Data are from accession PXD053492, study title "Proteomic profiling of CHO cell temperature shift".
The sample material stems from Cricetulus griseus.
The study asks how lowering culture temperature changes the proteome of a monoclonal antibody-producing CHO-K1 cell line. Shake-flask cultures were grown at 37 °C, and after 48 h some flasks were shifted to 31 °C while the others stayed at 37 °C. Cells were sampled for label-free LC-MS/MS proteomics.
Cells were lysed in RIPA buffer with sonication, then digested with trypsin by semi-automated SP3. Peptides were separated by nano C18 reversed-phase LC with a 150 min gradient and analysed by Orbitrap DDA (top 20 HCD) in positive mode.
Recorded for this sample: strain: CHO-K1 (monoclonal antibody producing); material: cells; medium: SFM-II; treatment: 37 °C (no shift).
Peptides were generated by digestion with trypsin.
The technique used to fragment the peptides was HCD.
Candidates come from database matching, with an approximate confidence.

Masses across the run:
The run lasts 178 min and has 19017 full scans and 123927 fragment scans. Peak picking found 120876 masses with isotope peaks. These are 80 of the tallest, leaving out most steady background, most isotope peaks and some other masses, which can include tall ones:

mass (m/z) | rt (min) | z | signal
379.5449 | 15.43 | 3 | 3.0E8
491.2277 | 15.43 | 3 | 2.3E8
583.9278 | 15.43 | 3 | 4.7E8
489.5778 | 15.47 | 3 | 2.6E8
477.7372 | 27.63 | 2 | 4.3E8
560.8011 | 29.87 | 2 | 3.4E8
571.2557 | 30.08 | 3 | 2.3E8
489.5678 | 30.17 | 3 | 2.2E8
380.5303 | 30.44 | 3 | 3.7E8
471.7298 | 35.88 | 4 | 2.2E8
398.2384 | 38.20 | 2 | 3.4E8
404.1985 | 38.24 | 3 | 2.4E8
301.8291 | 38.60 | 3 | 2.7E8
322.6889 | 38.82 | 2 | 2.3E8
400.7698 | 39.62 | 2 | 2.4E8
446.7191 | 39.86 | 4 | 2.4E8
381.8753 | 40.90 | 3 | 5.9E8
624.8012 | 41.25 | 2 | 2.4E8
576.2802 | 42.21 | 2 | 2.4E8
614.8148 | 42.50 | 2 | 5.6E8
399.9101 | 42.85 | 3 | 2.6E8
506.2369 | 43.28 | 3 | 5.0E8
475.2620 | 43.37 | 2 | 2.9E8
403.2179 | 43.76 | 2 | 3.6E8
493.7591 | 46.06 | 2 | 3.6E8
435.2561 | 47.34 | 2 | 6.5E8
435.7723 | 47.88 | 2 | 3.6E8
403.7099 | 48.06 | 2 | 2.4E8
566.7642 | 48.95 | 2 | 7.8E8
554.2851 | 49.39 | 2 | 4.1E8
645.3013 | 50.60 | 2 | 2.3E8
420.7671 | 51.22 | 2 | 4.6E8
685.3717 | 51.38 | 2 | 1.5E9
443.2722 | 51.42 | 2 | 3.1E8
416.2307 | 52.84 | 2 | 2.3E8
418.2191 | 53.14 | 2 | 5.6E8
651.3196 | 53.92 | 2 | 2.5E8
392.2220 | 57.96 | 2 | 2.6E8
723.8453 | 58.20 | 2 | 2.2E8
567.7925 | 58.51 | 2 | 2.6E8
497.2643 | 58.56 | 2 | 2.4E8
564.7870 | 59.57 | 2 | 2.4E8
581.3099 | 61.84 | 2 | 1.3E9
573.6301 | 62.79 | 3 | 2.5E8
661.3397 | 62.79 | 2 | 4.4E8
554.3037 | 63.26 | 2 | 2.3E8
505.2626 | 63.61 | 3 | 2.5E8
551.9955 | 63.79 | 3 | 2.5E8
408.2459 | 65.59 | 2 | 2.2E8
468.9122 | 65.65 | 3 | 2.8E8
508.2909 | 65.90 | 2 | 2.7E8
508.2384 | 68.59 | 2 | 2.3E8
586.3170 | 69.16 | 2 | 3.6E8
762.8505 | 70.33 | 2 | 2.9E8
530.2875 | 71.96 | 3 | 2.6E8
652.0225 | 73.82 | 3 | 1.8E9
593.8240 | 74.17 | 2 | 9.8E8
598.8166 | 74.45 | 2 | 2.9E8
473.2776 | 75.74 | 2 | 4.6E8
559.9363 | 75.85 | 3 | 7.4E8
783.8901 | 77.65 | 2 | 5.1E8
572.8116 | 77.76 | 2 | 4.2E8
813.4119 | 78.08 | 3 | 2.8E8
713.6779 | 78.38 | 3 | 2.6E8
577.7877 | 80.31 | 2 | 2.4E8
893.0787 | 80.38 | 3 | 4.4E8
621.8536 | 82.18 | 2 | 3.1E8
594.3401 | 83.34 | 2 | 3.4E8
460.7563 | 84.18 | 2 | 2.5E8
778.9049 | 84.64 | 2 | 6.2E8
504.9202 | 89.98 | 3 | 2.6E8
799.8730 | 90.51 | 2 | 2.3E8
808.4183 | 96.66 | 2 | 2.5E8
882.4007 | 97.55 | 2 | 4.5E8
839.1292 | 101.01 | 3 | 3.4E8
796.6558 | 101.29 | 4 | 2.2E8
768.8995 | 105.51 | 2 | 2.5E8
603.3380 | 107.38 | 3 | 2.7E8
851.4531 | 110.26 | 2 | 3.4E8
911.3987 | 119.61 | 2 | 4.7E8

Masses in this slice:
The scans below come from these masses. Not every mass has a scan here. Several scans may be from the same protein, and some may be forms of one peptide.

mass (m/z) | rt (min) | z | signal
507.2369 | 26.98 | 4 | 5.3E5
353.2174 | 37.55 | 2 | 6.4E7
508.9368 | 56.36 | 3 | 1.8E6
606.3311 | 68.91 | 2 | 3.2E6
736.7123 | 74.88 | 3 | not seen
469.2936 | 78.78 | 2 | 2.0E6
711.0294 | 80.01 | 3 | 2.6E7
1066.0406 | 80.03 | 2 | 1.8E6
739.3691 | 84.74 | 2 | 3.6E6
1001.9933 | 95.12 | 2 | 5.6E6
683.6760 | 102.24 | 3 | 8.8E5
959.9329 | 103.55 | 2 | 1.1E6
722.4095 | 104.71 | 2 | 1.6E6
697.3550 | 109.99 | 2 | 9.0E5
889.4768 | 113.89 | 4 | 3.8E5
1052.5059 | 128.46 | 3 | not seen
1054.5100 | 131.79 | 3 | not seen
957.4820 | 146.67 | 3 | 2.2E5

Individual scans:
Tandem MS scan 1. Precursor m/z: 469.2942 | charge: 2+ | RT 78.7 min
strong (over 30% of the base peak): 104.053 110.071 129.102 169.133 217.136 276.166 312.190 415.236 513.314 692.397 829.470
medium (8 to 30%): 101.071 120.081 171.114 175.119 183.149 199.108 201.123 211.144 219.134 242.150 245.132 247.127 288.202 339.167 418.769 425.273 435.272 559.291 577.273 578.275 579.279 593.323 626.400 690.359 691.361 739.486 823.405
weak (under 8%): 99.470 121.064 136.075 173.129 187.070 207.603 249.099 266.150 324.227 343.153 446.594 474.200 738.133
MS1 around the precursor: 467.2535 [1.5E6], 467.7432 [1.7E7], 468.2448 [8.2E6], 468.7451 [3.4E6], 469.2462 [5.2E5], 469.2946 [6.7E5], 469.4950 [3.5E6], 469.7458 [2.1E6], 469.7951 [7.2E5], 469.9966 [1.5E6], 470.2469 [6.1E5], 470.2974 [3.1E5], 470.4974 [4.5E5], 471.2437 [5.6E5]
Top candidate: TPLIPALGR
Conf.: 99%
Close rivals: nothing close
Assigned peaks: {"175.119": "y1", "513.314": "y5", "626.400": "y6", "739.486": "y7", "418.769": "y8²⁺", "199.108": "b2", "312.190": "b3", "425.273": "b4", "171.114": "a2", "242.150": "internal ALG", "324.227": "internal PLI"}

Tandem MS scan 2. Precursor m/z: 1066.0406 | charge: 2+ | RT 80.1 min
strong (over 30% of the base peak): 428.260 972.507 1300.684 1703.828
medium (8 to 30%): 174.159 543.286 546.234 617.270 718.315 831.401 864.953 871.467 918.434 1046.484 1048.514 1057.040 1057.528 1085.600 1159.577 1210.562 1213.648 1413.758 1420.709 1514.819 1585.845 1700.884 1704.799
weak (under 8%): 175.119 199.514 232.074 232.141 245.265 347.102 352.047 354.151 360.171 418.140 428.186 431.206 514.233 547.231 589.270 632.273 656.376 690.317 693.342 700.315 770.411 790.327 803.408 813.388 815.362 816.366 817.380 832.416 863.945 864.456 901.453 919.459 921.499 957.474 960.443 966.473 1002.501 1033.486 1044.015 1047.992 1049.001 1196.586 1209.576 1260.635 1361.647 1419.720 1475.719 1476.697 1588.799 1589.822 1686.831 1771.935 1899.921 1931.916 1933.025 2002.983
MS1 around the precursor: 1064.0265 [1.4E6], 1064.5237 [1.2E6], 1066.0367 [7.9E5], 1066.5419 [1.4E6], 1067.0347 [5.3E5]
Top candidate: KAC[Carbamidomethyl]ADATLSQITTNIDPVGR
Conf.: 99%
Close rivals: nothing close
Assigned peaks: {"175.119": "y1", "232.141": "y2", "428.260": "y4", "543.286": "y5", "656.376": "y6", "770.411": "y7", "871.467": "y8", "972.507": "y9", "1085.600": "y10", "1213.648": "y11", "1300.684": "y12", "1413.758": "y13", "1514.819": "y14", "1585.845": "y15", "1700.884": "y16", "1771.935": "y17", "1931.916": "y18", "966.473": "y18²⁺", "2002.983": "y19", "360.171": "b3", "431.206": "b4", "546.234": "b5", "617.270": "b6", "718.315": "b7", "831.401": "b8", "918.434": "b9", "1046.484": "b10", "1159.577": "b11", "1260.635": "b12", "1361.647": "b13", "1475.719": "b14", "1588.799": "b15", "1703.828": "b16", "1899.921": "b18", "957.474": "y18-H2O²⁺", "700.315": "b7-H2O", "813.388": "b8-H2O", "1686.831": "b16-NH3", "803.408": "a8", "1057.040": "parent-H2O²⁺", "1057.528": "parent-NH3²⁺", "232.074": "internal AC[Carbamidomethyl]", "347.102": "internal C[Carbamidomethyl]AD", "418.140": "internal AC[Carbamidomethyl]AD"}

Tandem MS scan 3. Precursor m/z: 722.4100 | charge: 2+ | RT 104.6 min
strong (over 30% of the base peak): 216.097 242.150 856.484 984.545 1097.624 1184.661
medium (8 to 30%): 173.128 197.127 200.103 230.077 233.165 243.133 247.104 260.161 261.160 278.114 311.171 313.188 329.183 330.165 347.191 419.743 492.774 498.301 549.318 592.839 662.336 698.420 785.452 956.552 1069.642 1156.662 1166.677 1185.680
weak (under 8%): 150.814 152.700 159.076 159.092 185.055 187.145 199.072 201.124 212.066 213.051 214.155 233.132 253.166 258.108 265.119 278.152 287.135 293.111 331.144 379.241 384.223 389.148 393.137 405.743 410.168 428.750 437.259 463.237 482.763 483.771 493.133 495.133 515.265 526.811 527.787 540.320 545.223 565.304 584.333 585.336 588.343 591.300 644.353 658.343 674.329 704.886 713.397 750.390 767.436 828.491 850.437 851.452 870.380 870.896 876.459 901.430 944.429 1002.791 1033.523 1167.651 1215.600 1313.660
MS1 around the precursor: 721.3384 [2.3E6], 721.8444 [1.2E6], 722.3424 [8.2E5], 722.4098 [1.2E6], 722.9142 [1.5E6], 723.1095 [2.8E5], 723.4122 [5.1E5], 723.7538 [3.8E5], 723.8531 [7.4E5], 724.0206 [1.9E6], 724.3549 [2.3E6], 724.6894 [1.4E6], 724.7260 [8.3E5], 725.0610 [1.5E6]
Top candidate: IRIDSLSAQLSQL
Conf.: 99%
Close rivals: nothing close
Assigned peaks: {"260.161": "y2", "347.191": "y3", "588.343": "y5", "498.301": "b4", "585.336": "b5", "698.420": "b6", "785.452": "b7", "856.484": "b8", "428.750": "b8²⁺", "984.545": "b9", "492.774": "b9²⁺", "1097.624": "b10", "549.318": "b10²⁺", "1184.661": "b11", "592.839": "b11²⁺", "242.150": "y2-H2O", "243.133": "y2-NH3", "329.183": "y3-H2O", "330.165": "y3-NH3", "253.166": "b2-NH3", "767.436": "b7-H2O", "384.223": "b7-H2O²⁺", "419.743": "b8-H2O²⁺", "483.771": "b9-H2O²⁺", "540.320": "b10-H2O²⁺", "1167.651": "b11-NH3", "828.491": "a8", "956.552": "a9", "1069.642": "a10", "1156.662": "a11", "713.397": "parent-H2O²⁺", "159.076": "internal SA", "173.128": "internal SL-CO", "200.103": "internal AQ", "201.124": "internal SL", "216.097": "internal SQ", "287.135": "internal SAQ", "313.188": "internal AQL"}

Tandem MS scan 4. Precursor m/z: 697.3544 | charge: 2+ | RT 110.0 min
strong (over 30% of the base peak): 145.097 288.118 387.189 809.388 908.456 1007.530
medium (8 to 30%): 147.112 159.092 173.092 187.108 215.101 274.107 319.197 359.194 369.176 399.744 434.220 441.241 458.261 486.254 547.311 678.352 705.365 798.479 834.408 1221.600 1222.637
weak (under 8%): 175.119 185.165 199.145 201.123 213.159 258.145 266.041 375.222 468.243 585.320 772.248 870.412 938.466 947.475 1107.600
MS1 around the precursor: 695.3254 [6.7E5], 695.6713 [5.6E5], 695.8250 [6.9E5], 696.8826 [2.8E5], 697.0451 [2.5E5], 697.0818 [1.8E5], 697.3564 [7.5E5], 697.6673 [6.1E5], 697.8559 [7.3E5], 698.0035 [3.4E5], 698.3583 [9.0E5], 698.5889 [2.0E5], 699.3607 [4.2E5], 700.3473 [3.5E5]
Top candidate: TADVVVMMLDATK
Conf.: 99%
Close rivals: nothing close
Assigned peaks: {"147.112": "y1", "319.197": "y3", "434.220": "y4", "547.311": "y5", "678.352": "y6", "809.388": "y7", "908.456": "y8", "1007.530": "y9", "1221.600": "y11", "173.092": "b2", "288.118": "b3", "387.189": "b4", "486.254": "b5", "585.320": "b6", "369.176": "b4-H2O", "468.243": "b5-H2O", "145.097": "a2", "359.194": "a4", "458.261": "a5", "187.108": "internal DV-CO", "199.145": "internal VV", "215.101": "internal DV"}

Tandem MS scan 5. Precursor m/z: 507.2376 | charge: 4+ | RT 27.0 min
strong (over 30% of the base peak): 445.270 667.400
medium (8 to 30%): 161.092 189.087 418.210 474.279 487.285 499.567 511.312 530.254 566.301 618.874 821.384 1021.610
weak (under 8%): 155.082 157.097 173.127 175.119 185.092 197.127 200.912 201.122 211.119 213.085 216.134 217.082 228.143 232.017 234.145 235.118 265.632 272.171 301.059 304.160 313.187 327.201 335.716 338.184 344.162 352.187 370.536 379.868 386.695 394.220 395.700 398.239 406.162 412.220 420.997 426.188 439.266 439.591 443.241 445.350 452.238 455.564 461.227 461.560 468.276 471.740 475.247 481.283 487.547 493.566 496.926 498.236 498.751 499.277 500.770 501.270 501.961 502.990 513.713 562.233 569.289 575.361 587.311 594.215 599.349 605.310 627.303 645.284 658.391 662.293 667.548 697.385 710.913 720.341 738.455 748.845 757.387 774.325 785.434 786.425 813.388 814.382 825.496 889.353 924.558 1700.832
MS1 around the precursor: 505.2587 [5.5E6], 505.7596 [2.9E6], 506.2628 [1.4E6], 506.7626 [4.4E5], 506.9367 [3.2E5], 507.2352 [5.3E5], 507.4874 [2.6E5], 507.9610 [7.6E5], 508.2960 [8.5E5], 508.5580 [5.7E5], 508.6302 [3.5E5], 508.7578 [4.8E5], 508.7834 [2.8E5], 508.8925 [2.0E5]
Top candidate: ARPSPGHSLPHDEDPEER
Conf.: 99%
Close rivals: nothing close
Assigned peaks: {"175.119": "y1", "304.160": "y2", "530.254": "y4", "265.632": "y4²⁺", "645.284": "y5", "774.325": "y6", "889.353": "y7", "513.713": "y8²⁺", "562.233": "y9²⁺", "662.293": "y11²⁺", "487.547": "y12³⁺", "426.188": "y15⁴⁺", "228.143": "b2", "566.301": "b6", "352.187": "b7²⁺", "395.700": "b8²⁺", "452.238": "b9²⁺", "500.770": "b10²⁺", "379.868": "b11³⁺", "418.210": "b12³⁺", "461.227": "b13³⁺", "748.845": "b14²⁺", "499.567": "b14³⁺", "211.119": "b2-NH3", "394.220": "b4-H2O", "386.695": "b8-H2O²⁺", "443.241": "b9-H2O²⁺", "502.990": "parent-NH3⁴⁺", "338.184": "internal HSL", "594.215": "internal PHDED", "461.560": "b13³⁺ iso1", "501.270": "b10²⁺ iso1"}
Probably mixed in: TSPSKPVSALRPGPK (3+, m/z 507.96): b2 189.087, y4 398.239, b7 697.385, y7 738.455, y8 825.496, y9 924.558, y10 1021.610

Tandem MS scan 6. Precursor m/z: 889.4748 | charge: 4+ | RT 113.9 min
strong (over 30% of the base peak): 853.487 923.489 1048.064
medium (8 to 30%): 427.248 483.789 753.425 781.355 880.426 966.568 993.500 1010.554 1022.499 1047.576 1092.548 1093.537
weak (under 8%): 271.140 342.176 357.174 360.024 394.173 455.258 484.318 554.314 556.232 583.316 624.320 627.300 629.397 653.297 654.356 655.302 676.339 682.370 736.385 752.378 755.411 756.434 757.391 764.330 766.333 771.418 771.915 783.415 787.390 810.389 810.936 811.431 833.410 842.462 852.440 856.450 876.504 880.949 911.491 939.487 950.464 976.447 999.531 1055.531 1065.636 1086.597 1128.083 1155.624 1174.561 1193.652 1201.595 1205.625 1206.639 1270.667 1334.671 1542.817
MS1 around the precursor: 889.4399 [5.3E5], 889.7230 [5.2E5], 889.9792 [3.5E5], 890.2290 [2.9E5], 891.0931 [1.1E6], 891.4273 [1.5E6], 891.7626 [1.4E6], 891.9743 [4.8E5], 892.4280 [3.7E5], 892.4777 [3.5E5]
Top candidate: AQAALQAVSAVQSGNLSLPGAPSNEGAVLPGQSPVLR
Conf.: 90%
Close rivals: nothing close
Assigned peaks: {"484.318": "y4", "756.434": "y7", "853.487": "y8", "427.248": "y8²⁺", "966.568": "y9", "483.789": "y9²⁺", "1065.636": "y10", "810.936": "y16²⁺", "923.489": "y19²⁺", "271.140": "b3", "342.176": "b4", "455.258": "b5", "583.316": "b6", "654.356": "b7", "753.425": "b8", "911.491": "b10", "1010.554": "b11", "357.174": "internal EGAV", "556.232": "internal PSNEGA", "811.431": "y16²⁺ iso1"}

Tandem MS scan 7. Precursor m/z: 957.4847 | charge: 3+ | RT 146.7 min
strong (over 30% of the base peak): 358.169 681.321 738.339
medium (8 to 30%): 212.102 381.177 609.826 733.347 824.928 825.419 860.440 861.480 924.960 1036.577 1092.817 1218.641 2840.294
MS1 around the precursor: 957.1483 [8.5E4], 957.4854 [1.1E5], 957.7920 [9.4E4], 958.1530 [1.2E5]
Top candidate: AAHGVLLQALDEMLADAEAVLGPPEPNQ picked at isotope +1
Conf.: 90%
Close rivals: nothing close
Assigned peaks: {"358.169": "y3", "681.321": "y6", "738.339": "y7", "861.480": "b9", "1218.641": "b12", "609.826": "b12²⁺", "824.928": "b16²⁺", "860.440": "b17²⁺", "924.960": "b18²⁺", "212.102": "internal PN", "381.177": "internal GPPE"}

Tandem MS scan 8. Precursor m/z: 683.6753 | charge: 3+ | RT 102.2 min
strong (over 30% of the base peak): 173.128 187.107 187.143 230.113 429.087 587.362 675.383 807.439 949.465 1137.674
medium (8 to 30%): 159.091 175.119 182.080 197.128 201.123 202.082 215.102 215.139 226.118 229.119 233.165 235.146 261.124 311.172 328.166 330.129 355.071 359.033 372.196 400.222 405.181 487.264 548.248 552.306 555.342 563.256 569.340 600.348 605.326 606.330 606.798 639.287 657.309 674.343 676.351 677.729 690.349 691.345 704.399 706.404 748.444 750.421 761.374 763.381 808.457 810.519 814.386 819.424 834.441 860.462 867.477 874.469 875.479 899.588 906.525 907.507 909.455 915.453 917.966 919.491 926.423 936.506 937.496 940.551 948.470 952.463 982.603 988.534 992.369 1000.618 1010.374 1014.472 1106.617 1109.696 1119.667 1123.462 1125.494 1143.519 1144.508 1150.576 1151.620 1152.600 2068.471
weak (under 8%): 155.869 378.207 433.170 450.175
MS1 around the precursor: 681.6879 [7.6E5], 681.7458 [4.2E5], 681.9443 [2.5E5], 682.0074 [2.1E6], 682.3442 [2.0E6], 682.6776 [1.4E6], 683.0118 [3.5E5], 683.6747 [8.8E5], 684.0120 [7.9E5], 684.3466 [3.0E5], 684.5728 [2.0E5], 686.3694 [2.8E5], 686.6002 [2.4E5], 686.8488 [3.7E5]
Top candidate: DVDDGLKAAEEVGYPVMIK
Conf.: 90%
Close rivals: nothing close
Assigned peaks: {"587.362": "y5", "750.421": "y6", "807.439": "y7", "906.525": "y8", "860.462": "y16²⁺", "917.966": "y17²⁺", "215.102": "b2", "330.129": "b3", "814.386": "b8", "1014.472": "b10", "1143.519": "b11", "909.455": "y17-NH3²⁺", "1125.494": "b11-H2O", "563.256": "b11-H2O²⁺", "187.107": "a2", "328.166": "internal PVM", "400.222": "internal KAAE"}

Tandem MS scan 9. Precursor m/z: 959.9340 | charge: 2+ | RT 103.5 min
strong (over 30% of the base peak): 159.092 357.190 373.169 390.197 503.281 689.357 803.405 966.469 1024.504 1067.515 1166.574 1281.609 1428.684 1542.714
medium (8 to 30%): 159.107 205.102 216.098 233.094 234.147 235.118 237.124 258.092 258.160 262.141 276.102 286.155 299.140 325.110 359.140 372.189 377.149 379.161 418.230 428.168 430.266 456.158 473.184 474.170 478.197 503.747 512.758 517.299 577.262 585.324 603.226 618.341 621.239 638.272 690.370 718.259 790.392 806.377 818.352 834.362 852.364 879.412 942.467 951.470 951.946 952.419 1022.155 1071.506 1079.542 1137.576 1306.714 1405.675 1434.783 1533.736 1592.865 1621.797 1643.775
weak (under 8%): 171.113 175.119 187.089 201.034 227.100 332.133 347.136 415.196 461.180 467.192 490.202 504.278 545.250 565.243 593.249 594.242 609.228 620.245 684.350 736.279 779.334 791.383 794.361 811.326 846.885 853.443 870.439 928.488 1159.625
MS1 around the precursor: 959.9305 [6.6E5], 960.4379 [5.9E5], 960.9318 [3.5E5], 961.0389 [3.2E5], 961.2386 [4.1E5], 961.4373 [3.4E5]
Top candidate: GSMTNFDVTYNWIQDK
Conf.: 99%
Close rivals: nothing close
Assigned peaks: {"262.141": "y2", "390.197": "y3", "503.281": "y4", "689.357": "y5", "803.405": "y6", "966.469": "y7", "1067.515": "y8", "1166.574": "y9", "1281.609": "y10", "1428.684": "y11", "1542.714": "y12", "1643.775": "y13", "276.102": "b3", "377.149": "b4", "638.272": "b6", "852.364": "b8", "372.189": "y3-H2O", "373.169": "y3-NH3", "879.412": "y14-NH3²⁺", "258.092": "b3-H2O", "359.140": "b4-H2O", "473.184": "b5-H2O", "474.170": "b5-NH3", "620.245": "b6-H2O", "621.239": "b6-NH3", "834.362": "b8-H2O", "205.102": "internal MT-CO", "216.098": "internal TN", "233.094": "internal MT", "347.136": "internal MTN", "379.161": "internal TYN", "565.243": "internal TYNW", "159.092": "imm(W)"}

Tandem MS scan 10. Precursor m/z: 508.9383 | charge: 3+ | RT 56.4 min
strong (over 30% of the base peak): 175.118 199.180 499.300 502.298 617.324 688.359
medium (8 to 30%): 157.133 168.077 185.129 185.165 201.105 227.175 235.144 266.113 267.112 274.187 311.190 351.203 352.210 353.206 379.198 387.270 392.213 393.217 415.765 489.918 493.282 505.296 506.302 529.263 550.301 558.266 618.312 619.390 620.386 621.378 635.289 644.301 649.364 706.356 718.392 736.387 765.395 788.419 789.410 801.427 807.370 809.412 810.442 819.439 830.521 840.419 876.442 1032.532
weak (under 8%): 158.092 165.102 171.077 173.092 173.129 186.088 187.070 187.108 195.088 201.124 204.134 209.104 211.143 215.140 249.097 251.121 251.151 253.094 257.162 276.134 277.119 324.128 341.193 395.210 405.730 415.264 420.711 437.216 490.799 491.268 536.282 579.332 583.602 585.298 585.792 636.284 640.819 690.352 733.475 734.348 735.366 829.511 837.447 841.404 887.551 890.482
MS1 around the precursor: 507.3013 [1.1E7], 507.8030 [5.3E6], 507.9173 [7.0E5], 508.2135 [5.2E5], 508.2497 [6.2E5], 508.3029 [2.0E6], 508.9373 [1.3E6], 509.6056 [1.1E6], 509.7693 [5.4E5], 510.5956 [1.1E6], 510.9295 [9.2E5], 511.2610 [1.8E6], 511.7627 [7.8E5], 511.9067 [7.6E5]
Top candidate: LIEHGVSTADDLVR
Conf.: 99%
Close rivals: nothing close
Assigned peaks: {"175.118": "y1", "274.187": "y2", "387.270": "y3", "502.298": "y4", "617.324": "y5", "688.359": "y6", "789.410": "y7", "395.210": "y7²⁺", "876.442": "y8", "1032.532": "y10", "585.298": "y11²⁺", "706.356": "y13²⁺", "227.175": "b2", "493.282": "b4", "550.301": "b5", "649.364": "b6", "837.447": "b8", "158.092": "y1-NH3", "257.162": "y2-NH3", "640.819": "y12-H2O²⁺", "718.392": "b7-H2O", "819.439": "b8-H2O", "890.482": "b9-H2O", "199.180": "a2", "324.128": "internal EHG", "437.216": "internal IEHG"}

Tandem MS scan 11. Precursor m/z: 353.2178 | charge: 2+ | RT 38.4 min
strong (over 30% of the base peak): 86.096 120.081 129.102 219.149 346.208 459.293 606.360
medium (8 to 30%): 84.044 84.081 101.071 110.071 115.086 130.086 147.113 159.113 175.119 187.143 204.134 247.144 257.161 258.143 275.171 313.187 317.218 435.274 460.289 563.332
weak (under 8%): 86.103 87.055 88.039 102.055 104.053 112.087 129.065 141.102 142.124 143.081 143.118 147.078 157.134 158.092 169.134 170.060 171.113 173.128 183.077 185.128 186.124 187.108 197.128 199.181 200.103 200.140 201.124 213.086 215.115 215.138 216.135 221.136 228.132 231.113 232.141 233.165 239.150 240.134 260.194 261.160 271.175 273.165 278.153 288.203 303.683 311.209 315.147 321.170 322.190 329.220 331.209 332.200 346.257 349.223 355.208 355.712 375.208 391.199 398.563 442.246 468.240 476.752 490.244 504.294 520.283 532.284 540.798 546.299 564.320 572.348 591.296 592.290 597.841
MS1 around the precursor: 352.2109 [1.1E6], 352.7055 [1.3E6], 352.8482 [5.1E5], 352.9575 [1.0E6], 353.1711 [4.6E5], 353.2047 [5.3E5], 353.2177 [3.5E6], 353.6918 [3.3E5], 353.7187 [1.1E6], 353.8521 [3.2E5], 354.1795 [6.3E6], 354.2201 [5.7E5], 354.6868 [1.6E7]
Top candidate: no peptide assigned

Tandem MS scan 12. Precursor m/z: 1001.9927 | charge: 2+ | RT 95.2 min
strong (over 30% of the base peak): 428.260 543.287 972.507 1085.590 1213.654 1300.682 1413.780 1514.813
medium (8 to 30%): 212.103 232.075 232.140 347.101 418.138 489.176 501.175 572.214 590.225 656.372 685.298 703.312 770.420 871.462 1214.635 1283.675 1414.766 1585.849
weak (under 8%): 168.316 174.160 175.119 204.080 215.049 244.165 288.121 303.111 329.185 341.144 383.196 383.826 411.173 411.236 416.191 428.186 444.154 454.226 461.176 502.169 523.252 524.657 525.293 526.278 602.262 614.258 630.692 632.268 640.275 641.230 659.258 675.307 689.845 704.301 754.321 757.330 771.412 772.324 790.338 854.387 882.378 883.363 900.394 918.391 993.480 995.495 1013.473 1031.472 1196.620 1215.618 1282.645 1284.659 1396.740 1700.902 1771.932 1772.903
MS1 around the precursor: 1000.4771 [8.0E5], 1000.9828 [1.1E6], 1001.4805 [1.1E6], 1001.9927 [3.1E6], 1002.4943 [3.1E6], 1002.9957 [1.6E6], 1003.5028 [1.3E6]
Against scan 2, the neutral mass is about 128.10 Da lighter. Recurring here: that scan's y8, y9, y10, y11, y12, y13, y14 and y15. Moved by the same mass: that scan's b3 to 232.075 (b2 here), b4 to 303.111 (b3 here), b5 to 418.138 (b4 here), b6 to 489.176 (b5 here), b7 to 590.225 (b6 here).
Top candidate: AC[Carbamidomethyl]ADATLSQITTNIDPVGR
Conf.: 99%
Close rivals: nothing close
Assigned peaks: {"175.119": "y1", "232.140": "y2", "428.260": "y4", "543.287": "y5", "656.372": "y6", "770.420": "y7", "871.462": "y8", "972.507": "y9", "1085.590": "y10", "1213.654": "y11", "1300.682": "y12", "1413.780": "y13", "1514.813": "y14", "1585.849": "y15", "232.075": "b2", "303.111": "b3", "418.138": "b4", "489.176": "b5", "590.225": "b6", "703.312": "b7", "790.338": "b8", "918.391": "b9", "1031.472": "b10", "411.236": "y4-NH3", "1196.620": "y11-NH3", "1396.740": "y13-NH3", "572.214": "b6-H2O", "685.298": "b7-H2O", "772.324": "b8-H2O", "900.394": "b9-H2O", "1013.473": "b10-H2O", "204.080": "a2", "675.307": "a7", "993.480": "parent-NH3²⁺", "347.101": "internal C[Carbamidomethyl]AD"}

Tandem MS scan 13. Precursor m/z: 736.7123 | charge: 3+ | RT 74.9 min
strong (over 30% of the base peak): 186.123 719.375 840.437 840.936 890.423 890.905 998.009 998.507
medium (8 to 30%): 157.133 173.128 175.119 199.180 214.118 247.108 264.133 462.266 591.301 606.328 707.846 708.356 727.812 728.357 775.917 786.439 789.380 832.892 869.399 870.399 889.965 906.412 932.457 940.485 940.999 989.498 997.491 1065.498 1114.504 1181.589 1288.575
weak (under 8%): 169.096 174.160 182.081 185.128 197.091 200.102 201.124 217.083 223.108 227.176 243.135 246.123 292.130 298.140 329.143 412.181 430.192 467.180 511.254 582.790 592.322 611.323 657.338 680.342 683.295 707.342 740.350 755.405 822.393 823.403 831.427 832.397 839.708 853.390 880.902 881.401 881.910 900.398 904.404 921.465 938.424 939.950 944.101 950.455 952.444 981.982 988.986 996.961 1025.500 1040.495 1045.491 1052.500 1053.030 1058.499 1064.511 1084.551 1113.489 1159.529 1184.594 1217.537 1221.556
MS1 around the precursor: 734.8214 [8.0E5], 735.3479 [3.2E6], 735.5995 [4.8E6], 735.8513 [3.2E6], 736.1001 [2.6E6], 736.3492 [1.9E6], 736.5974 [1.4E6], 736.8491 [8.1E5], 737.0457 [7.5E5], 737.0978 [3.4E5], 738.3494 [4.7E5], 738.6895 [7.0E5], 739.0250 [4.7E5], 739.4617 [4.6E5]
Top candidate: NVDTVEIPEGRPDSQVPSLR
Conf.: 99%
Close rivals: nothing close
Assigned peaks: {"175.119": "y1", "786.439": "y7", "606.328": "y11²⁺", "719.375": "y13²⁺", "775.917": "y14²⁺", "840.437": "y15²⁺", "889.965": "y16²⁺", "940.485": "y17²⁺", "998.009": "y18²⁺", "214.118": "b2", "329.143": "b3", "430.192": "b4", "997.491": "b9", "831.427": "y15-H2O²⁺", "989.498": "y18-NH3²⁺", "197.091": "b2-NH3", "412.181": "b4-H2O", "511.254": "b5-H2O", "952.444": "b18-NH3²⁺", "186.123": "a2", "173.128": "internal TV-CO", "201.124": "internal TV", "217.083": "internal DT", "243.135": "internal EI", "840.936": "y15²⁺ iso1", "998.507": "y18²⁺ iso1"}

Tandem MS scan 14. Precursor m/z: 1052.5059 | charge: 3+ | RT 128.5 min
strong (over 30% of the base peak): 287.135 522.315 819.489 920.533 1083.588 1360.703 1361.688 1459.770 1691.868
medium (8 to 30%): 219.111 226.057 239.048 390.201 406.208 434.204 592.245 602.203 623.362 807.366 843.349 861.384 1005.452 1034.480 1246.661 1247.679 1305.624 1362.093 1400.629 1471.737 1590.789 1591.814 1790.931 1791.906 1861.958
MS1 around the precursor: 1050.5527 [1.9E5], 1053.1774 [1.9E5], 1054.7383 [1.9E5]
Top candidate: SQAFLEMASEEAAVTMVNYYTPVTPHLR
Conf.: 99%
Close rivals: nothing close
Assigned peaks: {"522.315": "y4", "623.362": "y5", "819.489": "y7", "920.533": "y8", "1083.588": "y9", "1246.661": "y10", "1360.703": "y11", "1459.770": "y12", "1691.868": "y14", "1790.931": "y15", "1861.958": "y16", "287.135": "b3", "434.204": "b4", "807.366": "b7", "861.384": "b8-NH3", "406.208": "a4", "219.111": "internal AF", "390.201": "internal FLE"}

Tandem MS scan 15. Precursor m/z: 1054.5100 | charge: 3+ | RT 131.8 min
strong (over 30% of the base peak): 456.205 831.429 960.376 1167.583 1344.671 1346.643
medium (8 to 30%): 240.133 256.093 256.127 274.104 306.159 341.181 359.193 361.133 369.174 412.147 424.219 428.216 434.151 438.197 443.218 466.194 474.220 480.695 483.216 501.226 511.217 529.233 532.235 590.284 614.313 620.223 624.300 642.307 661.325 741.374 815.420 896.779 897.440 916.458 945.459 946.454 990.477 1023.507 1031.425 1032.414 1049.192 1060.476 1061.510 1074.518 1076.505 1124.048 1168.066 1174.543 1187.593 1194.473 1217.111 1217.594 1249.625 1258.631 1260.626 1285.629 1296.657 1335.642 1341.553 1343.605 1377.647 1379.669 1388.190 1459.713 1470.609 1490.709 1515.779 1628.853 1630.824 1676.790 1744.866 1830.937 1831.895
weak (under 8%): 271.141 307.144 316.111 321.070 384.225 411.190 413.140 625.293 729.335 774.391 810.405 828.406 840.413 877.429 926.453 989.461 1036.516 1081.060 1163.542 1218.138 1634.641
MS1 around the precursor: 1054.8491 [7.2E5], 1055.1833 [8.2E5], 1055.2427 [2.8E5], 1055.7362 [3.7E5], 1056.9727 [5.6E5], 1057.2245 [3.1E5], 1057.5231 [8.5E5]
Top candidate: EGSLSPASVSSDTLSDLGISALQDGLAFHMR
Conf.: 99%
Close rivals: nothing close
Assigned peaks: {"306.159": "y2", "443.218": "y3", "590.284": "y4", "661.325": "y5", "831.429": "y7", "946.454": "y8", "1074.518": "y9", "1187.593": "y10", "1258.631": "y11", "1515.779": "y14", "1628.853": "y15", "1830.937": "y17", "1124.048": "y21²⁺", "1167.583": "y22²⁺", "1217.111": "y23²⁺", "1260.626": "y24²⁺", "1344.671": "y26²⁺", "1388.190": "y27²⁺", "274.104": "b3", "474.220": "b5", "642.307": "b7", "729.335": "b8", "828.406": "b9", "1335.642": "y26-H2O²⁺", "1379.669": "y27-NH3²⁺", "256.093": "b3-H2O", "369.174": "b4-H2O", "456.205": "b5-H2O", "624.300": "b7-H2O", "810.405": "b9-H2O", "897.440": "b10-H2O", "614.313": "a7", "256.127": "internal SPA", "428.216": "internal ALQD"}

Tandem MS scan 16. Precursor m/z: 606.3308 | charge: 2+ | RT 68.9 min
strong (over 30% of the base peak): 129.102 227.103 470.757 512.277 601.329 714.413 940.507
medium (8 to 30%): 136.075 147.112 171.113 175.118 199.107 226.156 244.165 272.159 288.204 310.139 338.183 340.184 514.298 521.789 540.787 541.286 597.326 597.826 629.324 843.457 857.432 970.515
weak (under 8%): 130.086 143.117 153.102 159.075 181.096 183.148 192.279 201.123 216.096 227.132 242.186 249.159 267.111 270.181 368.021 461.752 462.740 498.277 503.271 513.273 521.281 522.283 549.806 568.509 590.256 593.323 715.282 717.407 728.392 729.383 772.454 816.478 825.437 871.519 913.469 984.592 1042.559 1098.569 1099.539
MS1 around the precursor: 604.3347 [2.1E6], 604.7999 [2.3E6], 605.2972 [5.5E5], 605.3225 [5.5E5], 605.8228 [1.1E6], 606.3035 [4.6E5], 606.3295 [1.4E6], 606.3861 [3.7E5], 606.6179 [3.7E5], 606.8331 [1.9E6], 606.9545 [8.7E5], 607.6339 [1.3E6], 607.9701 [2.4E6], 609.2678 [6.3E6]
Top candidate: LGTPELSPIER
Conf.: 99%
Close rivals: nothing close
Assigned peaks: {"175.118": "y1", "514.298": "y4", "601.329": "y5", "714.413": "y6", "843.457": "y7", "940.507": "y8", "470.757": "y8²⁺", "521.281": "y9²⁺", "1098.569": "y10", "171.113": "b2", "272.159": "b3", "825.437": "y7-H2O", "461.752": "y8-H2O²⁺", "512.277": "y9-H2O²⁺", "540.787": "y10-H2O²⁺", "153.102": "b2-H2O", "593.323": "b6-H2O", "143.117": "a2", "244.165": "a3", "597.326": "parent-H2O²⁺", "597.826": "parent-NH3²⁺", "159.075": "internal GT", "181.096": "internal TP-H2O", "199.107": "internal TP", "201.123": "internal LS", "227.103": "internal PE", "340.184": "internal PEL"}

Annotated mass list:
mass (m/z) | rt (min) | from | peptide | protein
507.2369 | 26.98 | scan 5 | ARPSPGHSLPHDEDPEER | Rpap1
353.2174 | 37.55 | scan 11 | no label | -
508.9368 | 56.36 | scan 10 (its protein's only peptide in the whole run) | LIEHGVSTADDLVR | Crlf3 (rests on one peptide)
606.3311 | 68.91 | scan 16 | LGTPELSPIER | Acaca
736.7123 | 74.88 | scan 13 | NVDTVEIPEGRPDSQVPSLR | Immunity-related GTPase family Q protein isoform X1 (A0A9J7H5K2)
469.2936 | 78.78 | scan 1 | TPLIPALGR | Alg12
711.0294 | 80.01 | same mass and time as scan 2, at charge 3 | KAC[Carbamidomethyl]ADATLSQITTNIDPVGR | a variant or close relative of GNB1
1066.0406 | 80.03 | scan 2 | KAC[Carbamidomethyl]ADATLSQITTNIDPVGR | a variant or close relative of GNB1
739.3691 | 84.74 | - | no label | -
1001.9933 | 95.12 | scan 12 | AC[Carbamidomethyl]ADATLSQITTNIDPVGR | a variant or close relative of GNB1
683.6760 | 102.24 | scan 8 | DVDDGLKAAEEVGYPVMIK | Acaca
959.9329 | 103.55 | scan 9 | GSMTNFDVTYNWIQDK | Erp44
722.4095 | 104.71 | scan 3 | IRIDSLSAQLSQL | Lmna
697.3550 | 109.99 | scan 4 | TADVVVMMLDATK | Drg2
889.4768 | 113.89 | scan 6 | AQAALQAVSAVQSGNLSLPGAPSNEGAVLPGQSPVLR | Ptbp3
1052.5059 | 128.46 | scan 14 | SQAFLEMASEEAAVTMVNYYTPVTPHLR | Ptbp3
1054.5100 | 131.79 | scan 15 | EGSLSPASVSSDTLSDLGISALQDGLAFHMR | Acaca
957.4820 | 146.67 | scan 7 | AAHGVLLQALDEMLADAEAVLGPPEPNQ picked at isotope +1 | Immunity-related GTPase family Q protein isoform X1 (A0A9J7H5K2)

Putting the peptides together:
- Scans 2 and 12: 2 peptides of Guanine nucleotide-binding protein G(I)/G(S)/G(T) subunit beta-1 (GNB1, Q6TMK6) or of its close relatives.
- Scans 6 and 14: 2 peptides of Polypyrimidine tract-binding protein 3 (Ptbp3, A0A8C2N1C7). These scans cover residues 97-124 and 149-185 of its 554 residues.
- Scans 7 and 13: 2 peptides of Immunity-related GTPase family Q protein isoform X1 (LOC113837350, A0A9J7H5K2). These scans cover residues 37-56 and 568-595 of its 595 residues.
- Scans 8, 15 and 16: 3 peptides of Acetyl-CoA carboxylase 1 (Acaca, A0A8C2N3F7). These scans cover residues 84-114, 331-349 and 2189-2199 of its 2384 residues.